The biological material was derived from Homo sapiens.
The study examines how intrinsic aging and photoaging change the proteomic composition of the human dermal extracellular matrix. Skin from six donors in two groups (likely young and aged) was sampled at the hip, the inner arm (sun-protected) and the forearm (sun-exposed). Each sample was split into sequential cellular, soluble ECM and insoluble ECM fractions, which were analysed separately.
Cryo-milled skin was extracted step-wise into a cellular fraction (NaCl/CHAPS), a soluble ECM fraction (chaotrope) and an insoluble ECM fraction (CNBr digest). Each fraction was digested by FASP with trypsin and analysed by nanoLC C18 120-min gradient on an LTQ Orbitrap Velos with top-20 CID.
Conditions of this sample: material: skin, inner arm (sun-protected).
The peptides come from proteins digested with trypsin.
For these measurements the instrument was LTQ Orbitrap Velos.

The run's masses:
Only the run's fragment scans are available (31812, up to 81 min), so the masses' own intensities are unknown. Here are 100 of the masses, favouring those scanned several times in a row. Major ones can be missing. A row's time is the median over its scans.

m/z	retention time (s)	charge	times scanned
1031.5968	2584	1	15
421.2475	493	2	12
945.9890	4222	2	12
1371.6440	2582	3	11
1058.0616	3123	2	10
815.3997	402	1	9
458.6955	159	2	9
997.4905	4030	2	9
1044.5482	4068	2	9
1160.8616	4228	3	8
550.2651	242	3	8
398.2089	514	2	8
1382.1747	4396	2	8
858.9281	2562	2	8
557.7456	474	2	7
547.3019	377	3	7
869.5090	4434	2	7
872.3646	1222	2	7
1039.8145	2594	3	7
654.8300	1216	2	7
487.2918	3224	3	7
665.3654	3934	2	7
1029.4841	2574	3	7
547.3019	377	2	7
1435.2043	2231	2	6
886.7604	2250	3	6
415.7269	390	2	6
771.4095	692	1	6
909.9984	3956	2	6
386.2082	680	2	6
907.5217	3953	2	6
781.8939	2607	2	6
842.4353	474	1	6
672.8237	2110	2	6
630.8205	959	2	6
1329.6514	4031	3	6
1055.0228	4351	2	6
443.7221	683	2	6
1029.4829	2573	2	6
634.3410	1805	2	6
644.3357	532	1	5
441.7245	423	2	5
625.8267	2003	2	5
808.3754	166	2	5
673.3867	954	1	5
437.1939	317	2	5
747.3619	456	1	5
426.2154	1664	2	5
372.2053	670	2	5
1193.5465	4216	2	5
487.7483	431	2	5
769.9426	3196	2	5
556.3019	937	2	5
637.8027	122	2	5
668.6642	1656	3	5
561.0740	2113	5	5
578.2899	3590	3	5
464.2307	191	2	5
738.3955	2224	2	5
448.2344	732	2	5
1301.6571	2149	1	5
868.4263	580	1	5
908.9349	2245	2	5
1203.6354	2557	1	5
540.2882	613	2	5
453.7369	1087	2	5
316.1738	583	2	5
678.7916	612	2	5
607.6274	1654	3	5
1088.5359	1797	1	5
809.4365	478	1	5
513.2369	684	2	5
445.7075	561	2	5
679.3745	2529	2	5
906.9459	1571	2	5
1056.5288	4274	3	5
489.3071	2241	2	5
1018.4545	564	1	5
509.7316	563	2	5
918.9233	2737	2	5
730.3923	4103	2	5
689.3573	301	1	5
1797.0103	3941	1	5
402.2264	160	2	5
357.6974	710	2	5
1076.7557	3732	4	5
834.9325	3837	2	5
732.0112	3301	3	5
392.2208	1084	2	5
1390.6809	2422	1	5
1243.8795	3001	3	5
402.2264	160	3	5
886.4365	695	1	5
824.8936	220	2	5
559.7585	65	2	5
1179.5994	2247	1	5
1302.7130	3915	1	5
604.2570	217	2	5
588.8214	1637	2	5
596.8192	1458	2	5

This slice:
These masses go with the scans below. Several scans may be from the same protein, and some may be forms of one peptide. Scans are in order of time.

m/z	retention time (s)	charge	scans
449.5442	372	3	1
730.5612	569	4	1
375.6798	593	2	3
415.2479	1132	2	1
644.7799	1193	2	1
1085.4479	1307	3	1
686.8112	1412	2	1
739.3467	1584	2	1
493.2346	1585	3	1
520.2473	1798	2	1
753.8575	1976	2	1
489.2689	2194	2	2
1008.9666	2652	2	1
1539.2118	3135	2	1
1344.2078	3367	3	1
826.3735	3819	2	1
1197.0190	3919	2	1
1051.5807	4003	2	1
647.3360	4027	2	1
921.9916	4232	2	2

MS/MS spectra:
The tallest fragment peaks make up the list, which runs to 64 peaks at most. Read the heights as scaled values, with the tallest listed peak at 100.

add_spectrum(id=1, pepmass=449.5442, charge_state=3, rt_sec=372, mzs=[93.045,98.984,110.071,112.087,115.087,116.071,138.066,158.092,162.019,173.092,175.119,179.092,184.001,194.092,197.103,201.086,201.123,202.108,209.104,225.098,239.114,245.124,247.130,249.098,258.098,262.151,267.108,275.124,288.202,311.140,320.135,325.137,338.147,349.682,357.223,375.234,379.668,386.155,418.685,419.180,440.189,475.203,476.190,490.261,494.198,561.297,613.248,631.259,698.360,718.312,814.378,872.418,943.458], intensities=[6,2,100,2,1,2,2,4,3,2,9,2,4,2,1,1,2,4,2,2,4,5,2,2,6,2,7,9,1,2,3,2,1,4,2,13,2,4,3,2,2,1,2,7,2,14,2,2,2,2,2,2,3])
Fragment assignments:
110.071 H immonium
112.087 R-NH3 immonium
138.066 b2++
158.092 y1-NH3
173.092 int EA-CO
175.119 y1
197.103 int SH-CO
201.086 int EA
201.123 int IS
209.104 int HA
225.098 int SH
239.114 int HE-CO
245.124 y2-NH3
247.130 a2
249.098 int HE-H2O
262.151 y2
267.108 int HE
275.124 b2
320.135 int HEA-H2O
325.137 b6++
338.147 int HEA
349.682 y6++
357.223 y3-H2O
375.234 y3
386.155 b3-H2O
475.203 b4
490.261 y4
561.297 y5
631.259 b6-H2O
698.360 y6
872.418 y8
943.458 y9
First choice: HHEASSHADISR (0.99)

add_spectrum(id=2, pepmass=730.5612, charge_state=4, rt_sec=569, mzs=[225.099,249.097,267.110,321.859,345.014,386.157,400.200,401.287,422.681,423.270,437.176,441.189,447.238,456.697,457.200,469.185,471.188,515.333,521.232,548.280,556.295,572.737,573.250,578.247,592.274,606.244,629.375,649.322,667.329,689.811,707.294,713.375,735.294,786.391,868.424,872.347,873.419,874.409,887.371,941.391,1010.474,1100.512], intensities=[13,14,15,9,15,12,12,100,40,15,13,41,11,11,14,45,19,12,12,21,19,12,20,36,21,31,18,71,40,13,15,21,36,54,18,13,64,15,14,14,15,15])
Fragment assignments:
441.189 a4
447.238 y4
469.185 b4
471.188 b8-H2O++
548.280 y5
578.247 a5
606.244 b5
649.322 y6
689.811 y13++
707.294 a6
735.294 b6
786.391 y7
872.347 b7
873.419 y8
1010.474 y9
First choice: (-17.03)-QGYHHEHSVDSSGHSGSHHSHTTSQGR (0.90)

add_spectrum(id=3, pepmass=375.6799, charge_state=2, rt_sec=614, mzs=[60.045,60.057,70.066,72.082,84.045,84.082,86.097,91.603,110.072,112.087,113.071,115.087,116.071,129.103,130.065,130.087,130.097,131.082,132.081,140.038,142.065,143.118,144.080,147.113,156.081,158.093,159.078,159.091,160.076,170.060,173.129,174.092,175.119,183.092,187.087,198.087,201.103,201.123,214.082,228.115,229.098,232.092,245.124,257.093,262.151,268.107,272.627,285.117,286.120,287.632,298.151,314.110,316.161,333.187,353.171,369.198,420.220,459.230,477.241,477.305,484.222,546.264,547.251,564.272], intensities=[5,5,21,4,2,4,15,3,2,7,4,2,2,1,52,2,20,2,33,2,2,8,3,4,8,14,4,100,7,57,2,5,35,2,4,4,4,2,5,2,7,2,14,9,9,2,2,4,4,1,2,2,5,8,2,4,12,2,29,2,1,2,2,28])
Fragment assignments:
60.045 S immonium
112.087 R-NH3 immonium
158.093 y1-NH3
159.091 W immonium
175.119 y1
214.082 int SGS-H2O
232.092 int SGS
245.124 y2-NH3
262.151 y2
316.161 y3-NH3
333.187 y3
420.220 y4
459.230 y5-H2O
477.241 y5
546.264 y6-H2O
547.251 y6-NH3
564.272 y6
First choice: WSGSASR (0.99)

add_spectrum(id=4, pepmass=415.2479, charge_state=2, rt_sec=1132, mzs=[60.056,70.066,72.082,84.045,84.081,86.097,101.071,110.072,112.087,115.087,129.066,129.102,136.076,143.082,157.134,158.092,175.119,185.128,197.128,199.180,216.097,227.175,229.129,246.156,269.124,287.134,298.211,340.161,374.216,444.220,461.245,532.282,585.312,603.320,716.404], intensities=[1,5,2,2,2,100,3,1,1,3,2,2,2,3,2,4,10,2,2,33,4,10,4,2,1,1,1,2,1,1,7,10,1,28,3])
Fragment assignments:
84.045 Q-NH3 immonium
86.097 L/I immonium
101.071 Q immonium
112.087 R-NH3 immonium
115.087 int AA-CO
143.082 int AA
157.134 int LA-CO
158.092 y1-NH3
175.119 y1
185.128 int LA
199.180 a2
216.097 int SQ
227.175 b2
229.129 y2-NH3
246.156 y2
269.124 int ASQ-H2O
287.134 int ASQ
298.211 b3
374.216 y3
444.220 y4-NH3
461.245 y4
532.282 y5
585.312 y6-H2O
603.320 y6
716.404 y7
First choice: LLAASQAR (0.99)

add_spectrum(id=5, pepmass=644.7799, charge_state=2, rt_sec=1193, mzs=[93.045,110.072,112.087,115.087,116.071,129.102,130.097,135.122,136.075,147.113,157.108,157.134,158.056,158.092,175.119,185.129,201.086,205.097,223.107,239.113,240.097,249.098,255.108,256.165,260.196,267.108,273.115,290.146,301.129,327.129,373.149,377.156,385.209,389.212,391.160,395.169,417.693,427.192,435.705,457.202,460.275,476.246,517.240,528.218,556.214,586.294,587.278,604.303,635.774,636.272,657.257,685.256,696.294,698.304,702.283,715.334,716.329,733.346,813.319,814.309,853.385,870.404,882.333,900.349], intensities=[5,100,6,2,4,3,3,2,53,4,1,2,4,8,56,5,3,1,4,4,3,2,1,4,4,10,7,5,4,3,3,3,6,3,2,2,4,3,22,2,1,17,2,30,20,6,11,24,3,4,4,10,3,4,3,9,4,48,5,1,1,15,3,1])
Fragment assignments:
110.072 H immonium
112.087 R-NH3 immonium
136.075 Y immonium
157.108 y1-H2O
158.092 y1-NH3
175.119 y1
239.113 int HE-CO
249.098 int HE-H2O
267.108 int HE
273.115 y2-NH3
290.146 y2
301.129 int YH
377.156 int HEQ-H2O
389.212 y3
395.169 int HEQ
427.192 y7-NH3++
435.705 y7++
476.246 y4
517.240 y8++
528.218 a5
556.214 b5
586.294 y5-H2O
587.278 y5-NH3
604.303 y5
635.774 parent-H2O++
636.272 parent-NH3++
657.257 a6
685.256 b6
715.334 y6-H2O
733.346 y6
813.319 b7
853.385 y7-NH3
870.404 y7
882.333 b8-H2O
900.349 b8
First choice: (-17.03)-QGSYHEQSVDR (0.99)

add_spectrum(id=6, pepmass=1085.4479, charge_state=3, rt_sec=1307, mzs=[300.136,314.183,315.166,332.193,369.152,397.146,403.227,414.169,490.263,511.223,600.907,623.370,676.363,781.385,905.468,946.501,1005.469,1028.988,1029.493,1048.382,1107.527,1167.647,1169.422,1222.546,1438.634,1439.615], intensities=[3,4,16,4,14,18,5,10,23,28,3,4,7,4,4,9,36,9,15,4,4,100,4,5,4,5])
Fragment assignments:
314.183 y3-H2O
315.166 y3-NH3
332.193 y3
369.152 a4
397.146 b4
403.227 y4
490.263 y5
676.363 y7
905.468 y9
1107.527 y11
1222.546 y12
1438.634 y14
First choice: DSGHRGYSGSQ(+0.98)ASDSEGHSEDSDTQSVSAQGK (0.85); DSGHRGYSGSQASDSEGHSEDSDTQSVSAQGK picked at isotope +1 (0.05)

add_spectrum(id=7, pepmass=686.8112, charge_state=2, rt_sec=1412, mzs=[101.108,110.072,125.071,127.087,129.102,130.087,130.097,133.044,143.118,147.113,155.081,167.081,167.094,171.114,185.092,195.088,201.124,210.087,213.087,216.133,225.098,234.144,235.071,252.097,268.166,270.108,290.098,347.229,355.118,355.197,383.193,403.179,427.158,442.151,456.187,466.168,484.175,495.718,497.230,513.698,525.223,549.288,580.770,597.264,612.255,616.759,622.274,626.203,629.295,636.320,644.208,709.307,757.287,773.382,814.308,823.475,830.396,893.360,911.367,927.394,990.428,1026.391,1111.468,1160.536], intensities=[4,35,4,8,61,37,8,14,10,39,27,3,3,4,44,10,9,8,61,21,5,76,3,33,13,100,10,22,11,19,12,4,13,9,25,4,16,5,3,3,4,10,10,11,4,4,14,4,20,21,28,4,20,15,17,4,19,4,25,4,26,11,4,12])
Fragment assignments:
101.108 K immonium
110.072 H immonium
127.087 int PG-CO
129.102 y1-H2O
130.087 y1-NH3
133.044 C(cam) immonium
143.118 int GL-CO
147.113 y1
155.081 int PG
167.094 int GH-CO
171.114 int GL
185.092 a2
195.088 int GH
201.124 int IS
213.087 b2
216.133 y2-H2O
225.098 int HS
234.144 y2
252.097 b3-H2O
268.166 int PGL
270.108 b3
290.098 int SSD
347.229 y3
355.118 int C(+57.02)GH
355.197 a4
383.193 b4
403.179 int SSDI
427.158 int HSSD
442.151 int C(+57.02)GHS
456.187 b9++
495.718 y9++
513.698 b10++
549.288 y5
580.770 y11++
622.274 int PGLC(+57.02)GH
629.295 y12++
636.320 y6
773.382 y7
830.396 y8
893.360 b9-H2O
911.367 b9
990.428 y9
1026.391 b10
1160.536 y11
First choice: DPGLC(+57.02)GHSSDISK (0.99)

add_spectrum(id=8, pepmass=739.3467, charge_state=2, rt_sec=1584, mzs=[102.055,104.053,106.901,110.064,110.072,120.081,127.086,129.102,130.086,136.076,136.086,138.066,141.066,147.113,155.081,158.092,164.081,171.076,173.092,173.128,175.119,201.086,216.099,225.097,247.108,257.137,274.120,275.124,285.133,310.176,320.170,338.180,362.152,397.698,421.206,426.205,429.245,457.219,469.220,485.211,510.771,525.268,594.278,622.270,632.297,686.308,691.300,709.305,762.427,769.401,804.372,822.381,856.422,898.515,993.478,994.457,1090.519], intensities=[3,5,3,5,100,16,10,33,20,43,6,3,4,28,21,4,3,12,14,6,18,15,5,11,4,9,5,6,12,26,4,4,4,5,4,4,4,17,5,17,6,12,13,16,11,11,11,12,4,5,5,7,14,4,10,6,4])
Fragment assignments:
102.055 E immonium
104.053 M immonium
110.072 H immonium
120.081 F immonium
129.102 y1-H2O
130.086 y1-NH3
136.076 Y immonium
147.113 y1
173.092 a2
201.086 b2
216.099 int SQ
225.097 int HS
257.137 int FH-CO
275.124 int HH
285.133 int FH
310.176 y2
320.170 int HSI-H2O
338.180 int HSI
421.206 y3-NH3
457.219 a4
469.220 int HSIM
485.211 b4
525.268 y4
594.278 a5
622.270 b5
691.300 b6-H2O
709.305 b6
769.401 y6
804.372 b7-H2O
822.381 b7
856.422 y7
993.478 y8
First choice: AEFHHSIMSQYK (0.99)

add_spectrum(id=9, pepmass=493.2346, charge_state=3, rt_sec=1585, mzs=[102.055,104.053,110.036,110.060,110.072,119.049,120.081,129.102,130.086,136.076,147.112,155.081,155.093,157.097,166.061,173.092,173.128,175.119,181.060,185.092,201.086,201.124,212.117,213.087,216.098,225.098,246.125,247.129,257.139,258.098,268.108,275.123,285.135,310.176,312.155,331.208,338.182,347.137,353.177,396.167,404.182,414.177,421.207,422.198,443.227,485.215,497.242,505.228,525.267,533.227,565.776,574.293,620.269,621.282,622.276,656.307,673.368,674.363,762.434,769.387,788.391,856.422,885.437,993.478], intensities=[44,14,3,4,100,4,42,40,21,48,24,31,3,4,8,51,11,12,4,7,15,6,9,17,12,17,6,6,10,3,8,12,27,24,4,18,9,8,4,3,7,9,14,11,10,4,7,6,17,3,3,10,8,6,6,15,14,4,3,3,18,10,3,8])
The same neutral mass as scan 8, in a different charge state and at about the same time. The peaks in common include scan 8's b4, b5, y1, y2, y4, y6, y7 and y8.
Fragment assignments:
102.055 E immonium
104.053 M immonium
110.072 H immonium
120.081 F immonium
129.102 y1-H2O
130.086 y1-NH3
136.076 Y immonium
147.112 y1
173.092 a2
173.128 int SI-CO
201.086 b2
201.124 int SI
216.098 int SQ
225.098 int HS
247.129 int HH-CO
257.139 int FH-CO
275.123 int HH
285.135 int FH
310.176 y2
338.182 int HSI
347.137 int MSQ
396.167 int EFH-H2O
414.177 int EFH
421.207 y3-NH3
485.215 b4
497.242 y8++
525.267 y4
565.776 y9++
622.276 b5
656.307 y5
769.387 y6
856.422 y7
993.478 y8
First choice: AEFHHSIMSQYK (0.99)
Probably mixed in: VPDVQDGVR [z=2] - y1 175.119, b3 312.155, y3 331.208, y5 574.293, y7 788.391, y8 885.437

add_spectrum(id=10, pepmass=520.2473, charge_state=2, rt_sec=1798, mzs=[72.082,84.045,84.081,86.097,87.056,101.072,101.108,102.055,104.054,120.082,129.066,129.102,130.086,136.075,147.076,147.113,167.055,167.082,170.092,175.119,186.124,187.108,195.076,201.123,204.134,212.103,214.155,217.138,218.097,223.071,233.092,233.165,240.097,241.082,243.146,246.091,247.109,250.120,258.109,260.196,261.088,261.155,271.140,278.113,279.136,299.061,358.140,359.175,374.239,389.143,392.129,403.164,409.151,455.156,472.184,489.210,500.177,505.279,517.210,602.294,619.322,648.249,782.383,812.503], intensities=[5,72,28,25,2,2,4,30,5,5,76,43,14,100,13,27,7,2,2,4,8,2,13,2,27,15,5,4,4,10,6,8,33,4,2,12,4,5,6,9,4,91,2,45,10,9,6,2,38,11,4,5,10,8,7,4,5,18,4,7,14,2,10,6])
Fragment assignments:
84.045 E-H2O immonium
84.081 K-NH3 immonium
86.097 L/I immonium
87.056 N immonium
101.072 Q immonium
101.108 K immonium
102.055 a1
104.054 M immonium
129.102 y1-H2O
130.086 y1-NH3
136.075 Y immonium
147.113 y1
186.124 y2-H2O
187.108 y2-NH3
204.134 y2
218.097 int NM-CO
240.097 b2-H2O
241.082 b2-NH3
243.146 y3-H2O
246.091 int NM
250.120 int YN-CO
258.109 b2
261.155 y3
278.113 int YN
359.175 int NML
374.239 y4
403.164 b3-H2O
409.151 int YNM
505.279 y5
602.294 y6-NH3
619.322 y6
648.249 b5-H2O
782.383 y7
First choice: EQYNMLGGK (0.99)

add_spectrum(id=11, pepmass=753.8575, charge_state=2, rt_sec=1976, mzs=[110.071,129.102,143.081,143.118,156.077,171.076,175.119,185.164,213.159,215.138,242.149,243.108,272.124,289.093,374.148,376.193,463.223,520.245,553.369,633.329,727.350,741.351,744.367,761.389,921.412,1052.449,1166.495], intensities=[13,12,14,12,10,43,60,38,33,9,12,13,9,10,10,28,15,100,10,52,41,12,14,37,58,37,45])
Fragment assignments:
175.119 y1
185.164 a2
213.159 b2
242.149 int LQ
243.108 int QN
289.093 int C(+57.02)Q
374.148 int QNM
376.193 y3
463.223 y4
520.245 y5
633.329 y6
744.367 y7-NH3
761.389 y7
921.412 y8
1052.449 y9
1166.495 y10
First choice: VLQNMC(+57.02)QIGSSNR (0.99)

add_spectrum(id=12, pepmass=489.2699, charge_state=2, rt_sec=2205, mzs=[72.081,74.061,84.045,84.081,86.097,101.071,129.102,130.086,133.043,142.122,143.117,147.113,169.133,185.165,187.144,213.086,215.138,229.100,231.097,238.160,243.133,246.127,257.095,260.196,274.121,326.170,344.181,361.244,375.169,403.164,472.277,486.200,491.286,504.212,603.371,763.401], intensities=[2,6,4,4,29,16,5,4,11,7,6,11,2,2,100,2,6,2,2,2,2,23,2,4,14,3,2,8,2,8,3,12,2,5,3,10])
Fragment assignments:
74.061 a1
84.045 E-H2O immonium
84.081 K-NH3 immonium
86.097 L/I immonium
129.102 y1-H2O
130.086 y1-NH3
133.043 C(cam) immonium
147.113 y1
187.144 a2
213.086 int ET-H2O
215.138 b2
231.097 int ET
243.133 int IE
246.127 int IC(+57.02)-CO
260.196 y2
274.121 int IC(+57.02)
326.170 int IET-H2O
344.181 int IET
361.244 y3
375.169 b3
403.164 int C(+57.02)IE
472.277 y4-H2O
504.212 int C(+57.02)IET
603.371 y5
763.401 y6
First choice: TIC(+57.02)IETIK (0.99)

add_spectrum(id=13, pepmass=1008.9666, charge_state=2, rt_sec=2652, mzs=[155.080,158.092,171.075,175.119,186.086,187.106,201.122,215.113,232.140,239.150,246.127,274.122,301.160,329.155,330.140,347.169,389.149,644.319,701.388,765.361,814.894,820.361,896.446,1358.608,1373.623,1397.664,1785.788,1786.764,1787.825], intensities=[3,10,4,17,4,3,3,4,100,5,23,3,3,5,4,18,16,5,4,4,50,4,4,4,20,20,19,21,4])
Fragment assignments:
155.080 int PG
158.092 y1-NH3
175.119 y1
215.113 y2-NH3
232.140 y2
246.127 a2
274.122 b2
329.155 y3-H2O
330.140 y3-NH3
347.169 y3
389.149 b3
644.319 b5
765.361 y13++
814.894 y14++
896.446 y8
1373.623 y12
1785.788 b15
First choice: C(+57.02)IDVRPGYC(+57.02)YTALTN(+0.98)GR (0.99)

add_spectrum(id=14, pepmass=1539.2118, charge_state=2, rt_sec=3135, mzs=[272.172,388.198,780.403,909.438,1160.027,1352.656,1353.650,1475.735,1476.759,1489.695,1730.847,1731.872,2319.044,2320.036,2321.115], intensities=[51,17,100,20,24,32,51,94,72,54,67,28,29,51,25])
Fragment assignments:
272.172 y2
780.403 y7
909.438 y8
1160.027 y21++
1352.656 y12
1353.650 y12 M+1
1489.695 y13
1730.847 y16
2319.044 y21
2320.036 y21 M+1
First choice: SAAGFEPVPEC(+57.02)SDGAIHSWAVEGPQPEPR (0.90)

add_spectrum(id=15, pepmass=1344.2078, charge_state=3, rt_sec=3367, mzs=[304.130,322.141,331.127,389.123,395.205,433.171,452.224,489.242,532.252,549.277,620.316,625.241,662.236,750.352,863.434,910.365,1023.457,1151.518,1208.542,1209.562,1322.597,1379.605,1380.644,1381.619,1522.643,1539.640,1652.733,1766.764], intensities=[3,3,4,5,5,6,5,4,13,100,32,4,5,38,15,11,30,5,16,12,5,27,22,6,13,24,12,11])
Fragment assignments: no ion series assigned
First choice: no confident match

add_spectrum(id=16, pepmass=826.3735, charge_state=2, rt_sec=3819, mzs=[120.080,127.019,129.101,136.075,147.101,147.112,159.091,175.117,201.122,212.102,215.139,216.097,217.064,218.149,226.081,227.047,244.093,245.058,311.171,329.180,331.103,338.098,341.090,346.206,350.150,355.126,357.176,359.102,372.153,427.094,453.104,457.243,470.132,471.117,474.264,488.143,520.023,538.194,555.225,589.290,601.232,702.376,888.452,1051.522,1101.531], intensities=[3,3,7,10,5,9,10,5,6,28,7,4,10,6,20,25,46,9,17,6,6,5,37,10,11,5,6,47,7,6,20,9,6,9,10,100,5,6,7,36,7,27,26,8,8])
Fragment assignments:
129.101 y1-H2O
136.075 Y immonium
147.112 y1
159.091 W immonium
201.122 y2-NH3
216.097 int TN
217.064 a2
218.149 y2
226.081 int NE-H2O
227.047 b2-H2O
244.093 int NE
245.058 b2
329.180 y3-NH3
331.103 a3
341.090 b3-H2O
346.206 y3
350.150 int YW
357.176 int NEL
359.102 b3
372.153 int DQQ
457.243 y4-NH3
470.132 b4-H2O
471.117 b4-NH3
474.264 y4
488.143 b4
589.290 y5
601.232 b5
702.376 y6
888.452 y7
1051.522 y8
First choice: C(+39.99)TNELYWLDQQAK (0.75); none of these (0.25)

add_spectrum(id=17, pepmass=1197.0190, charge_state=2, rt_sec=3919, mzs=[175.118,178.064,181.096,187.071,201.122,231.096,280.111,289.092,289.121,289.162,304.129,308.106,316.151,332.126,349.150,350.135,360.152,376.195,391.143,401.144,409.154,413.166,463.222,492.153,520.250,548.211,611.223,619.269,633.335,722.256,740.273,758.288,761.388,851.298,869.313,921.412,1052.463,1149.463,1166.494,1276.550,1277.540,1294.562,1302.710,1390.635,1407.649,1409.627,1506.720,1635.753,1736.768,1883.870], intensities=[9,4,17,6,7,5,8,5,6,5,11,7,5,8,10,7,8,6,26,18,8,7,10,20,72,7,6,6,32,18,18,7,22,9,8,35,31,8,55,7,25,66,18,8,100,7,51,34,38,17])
Relative to scan 11, this peptide measures about 886.32 Da heavier. Recurring here: scan 11's y3, y4, y5, y6, y7, y8, y9 and y10.
Fragment assignments:
175.118 y1
187.071 b2
231.096 int TE
280.111 int C(+57.02)F-CO
289.162 y2
308.106 int C(+57.02)F
332.126 b3-H2O
350.135 b3
376.195 y3
391.143 int C(+57.02)FT-H2O
409.154 int C(+57.02)FT
463.222 y4
492.153 b4-H2O
520.250 y5
633.335 y6
740.273 b6-H2O
758.288 b6
761.388 y7
869.313 b7-H2O
921.412 y8
1052.463 y9
1149.463 y10-NH3
1166.494 y10
1276.550 y11-H2O
1277.540 y11-NH3
1294.562 y11
1390.635 y12-NH3
1407.649 y12
1506.720 y13
1635.753 y14
1883.870 y16
First choice: EGYC(+57.02)FTEVLQNMC(+57.02)QIGSSNR (0.99)

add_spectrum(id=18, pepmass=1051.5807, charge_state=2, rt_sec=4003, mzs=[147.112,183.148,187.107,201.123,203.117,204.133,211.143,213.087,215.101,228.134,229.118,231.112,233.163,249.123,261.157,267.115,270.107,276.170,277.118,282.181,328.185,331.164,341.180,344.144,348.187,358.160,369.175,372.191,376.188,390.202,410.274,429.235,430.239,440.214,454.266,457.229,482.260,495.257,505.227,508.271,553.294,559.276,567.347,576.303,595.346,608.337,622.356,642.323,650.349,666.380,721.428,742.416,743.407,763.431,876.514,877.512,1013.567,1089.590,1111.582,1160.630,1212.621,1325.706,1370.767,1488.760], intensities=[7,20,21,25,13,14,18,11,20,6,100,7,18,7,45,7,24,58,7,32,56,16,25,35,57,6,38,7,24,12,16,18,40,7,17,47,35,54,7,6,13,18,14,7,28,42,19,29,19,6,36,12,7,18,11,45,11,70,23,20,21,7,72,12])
Fragment assignments:
147.112 y1
183.148 int PL-CO
187.107 y2-NH3
201.123 a2
204.133 y2
211.143 int PL
213.087 int PD
215.101 int DV
229.118 b2
249.123 int EF-CO
261.157 y3
270.107 int PDG
276.170 int FK
277.118 int EF
282.181 int PLA
328.185 b3
331.164 y4-NH3
344.144 int DVE
348.187 y4
369.175 int PDGV
376.188 int VEF
410.274 int KPLA
429.235 a4
457.229 b4
482.260 int PDGVL
495.257 y5
595.346 int PDGVLL
608.337 y6
721.428 y7
877.512 y9
1013.567 b9
1089.590 y11
1160.630 y12
1370.767 y14
First choice: LDVEFKPLAPDGVLLFSGGK (0.99)

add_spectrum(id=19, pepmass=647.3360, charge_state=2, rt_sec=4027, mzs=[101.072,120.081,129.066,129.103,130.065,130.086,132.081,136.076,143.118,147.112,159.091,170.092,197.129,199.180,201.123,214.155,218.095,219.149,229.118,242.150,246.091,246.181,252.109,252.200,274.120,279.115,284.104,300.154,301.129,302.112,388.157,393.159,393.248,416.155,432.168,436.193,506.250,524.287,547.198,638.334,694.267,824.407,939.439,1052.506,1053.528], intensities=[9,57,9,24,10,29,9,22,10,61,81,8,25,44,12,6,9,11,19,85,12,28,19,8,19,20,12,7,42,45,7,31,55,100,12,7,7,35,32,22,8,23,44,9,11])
Fragment assignments:
101.072 a2
120.081 F immonium
129.066 b2
129.103 y1-H2O
130.086 y1-NH3
147.112 y1
159.091 W immonium
201.123 int ID-CO
214.155 a3
218.095 int NM-CO
229.118 int ID
242.150 b3
246.091 int NM
246.181 y2
274.120 int DW-CO
279.115 int MF
301.129 int WN
302.112 int DW
393.159 int NMF
393.248 y3
416.155 int DWN
432.168 int WNM
524.287 y4
547.198 int DWNM
638.334 y5
824.407 y6
939.439 y7
First choice: AGLIDWNMFVK (0.99)

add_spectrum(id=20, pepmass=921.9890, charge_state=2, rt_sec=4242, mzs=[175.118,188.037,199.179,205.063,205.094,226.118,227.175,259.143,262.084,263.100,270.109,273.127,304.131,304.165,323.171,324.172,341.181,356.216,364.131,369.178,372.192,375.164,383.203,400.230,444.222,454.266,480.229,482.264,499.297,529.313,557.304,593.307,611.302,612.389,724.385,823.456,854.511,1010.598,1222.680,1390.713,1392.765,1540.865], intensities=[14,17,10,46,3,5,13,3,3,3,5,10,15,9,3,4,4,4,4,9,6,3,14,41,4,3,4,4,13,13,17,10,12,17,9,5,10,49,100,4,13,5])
Fragment assignments:
175.118 y1
205.063 b2
226.118 int PQ
270.109 int PDG
304.131 b3
304.165 int VFG
356.216 int LEL
369.178 int PDGV
383.203 y3-NH3
400.230 y3
444.222 b5-CH4SO
482.264 y4-NH3
499.297 y4
557.304 b6-CH4SO
611.302 int PDGVLE
612.389 y5
724.385 y6-NH3
854.511 y7
1010.598 y9
1222.680 y11
1392.765 y13
First choice: GM(+15.99)VFGIPDGVLELVPQR (0.99)

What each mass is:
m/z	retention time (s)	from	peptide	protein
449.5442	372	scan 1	HHEASSHADISR	FLG
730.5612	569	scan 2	(-17.03)-QGYHHEHSVDSSGHSGSHHSHTTSQGR	FLG
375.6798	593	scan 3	WSGSASR	FLG
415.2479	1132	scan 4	LLAASQAR	PPL
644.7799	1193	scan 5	(-17.03)-QGSYHEQSVDR	FLG
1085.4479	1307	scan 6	DSGHRGYSGSQ(+0.98)ASDSEGHSEDSDTQSVSAQGK	FLG
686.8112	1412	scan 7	DPGLC(+57.02)GHSSDISK	FLG
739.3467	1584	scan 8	AEFHHSIMSQYK	DSG1
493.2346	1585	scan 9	AEFHHSIMSQYK	DSG1
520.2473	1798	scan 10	EQYNMLGGK	DSG1
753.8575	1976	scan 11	VLQNMC(+57.02)QIGSSNR	FBN1
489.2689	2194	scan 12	TIC(+57.02)IETIK	FBN1
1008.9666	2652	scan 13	C(+57.02)IDVRPGYC(+57.02)YTALTN(+0.98)GR	FBN1
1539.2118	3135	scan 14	SAAGFEPVPEC(+57.02)SDGAIHSWAVEGPQPEPR	DSG1
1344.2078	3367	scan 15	unlabelled	-
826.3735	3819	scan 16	C(+39.99)TNELYWLDQQAK (uncertain)	PPL, if the peptide is right
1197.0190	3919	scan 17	EGYC(+57.02)FTEVLQNMC(+57.02)QIGSSNR	FBN1
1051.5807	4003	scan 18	LDVEFKPLAPDGVLLFSGGK	HSPG2
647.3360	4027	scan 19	AGLIDWNMFVK	PPL
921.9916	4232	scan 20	GM(+15.99)VFGIPDGVLELVPQR	HSPG2

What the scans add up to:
- Scans 1, 2, 3, 5, 6 and 7: 6 peptides of Filaggrin (FLG, P20930). These scans cover residues 637-643, 913-924, 1501-1511, 2033-2064, 2798-2824 and 4035-4047 of its 4061 residues.
- Scans 4 and 19: 2 peptides of Periplakin (PPL, O60437). These scans cover residues 201-208 and 1677-1687 of its 1756 residues. Scan 16 may belong here too.
- Scans 8, 9, 10 and 14: 3 peptides of Desmoglein-1 (DSG1, Q02413). These scans cover residues 355-366, 451-459 and 579-607 of its 1049 residues.
- Scans 11, 12, 13 and 17: 4 peptides of Fibrillin-1 (FBN1, P35555). These scans cover residues 328-344, 843-850 and 2336-2355 of its 2871 residues.
- Scans 18 and 20: 2 peptides of Basement membrane-specific heparan sulfate proteoglycan core protein (HSPG2, P98160). These scans cover residues 486-502 and 3953-3972 of its 4391 residues.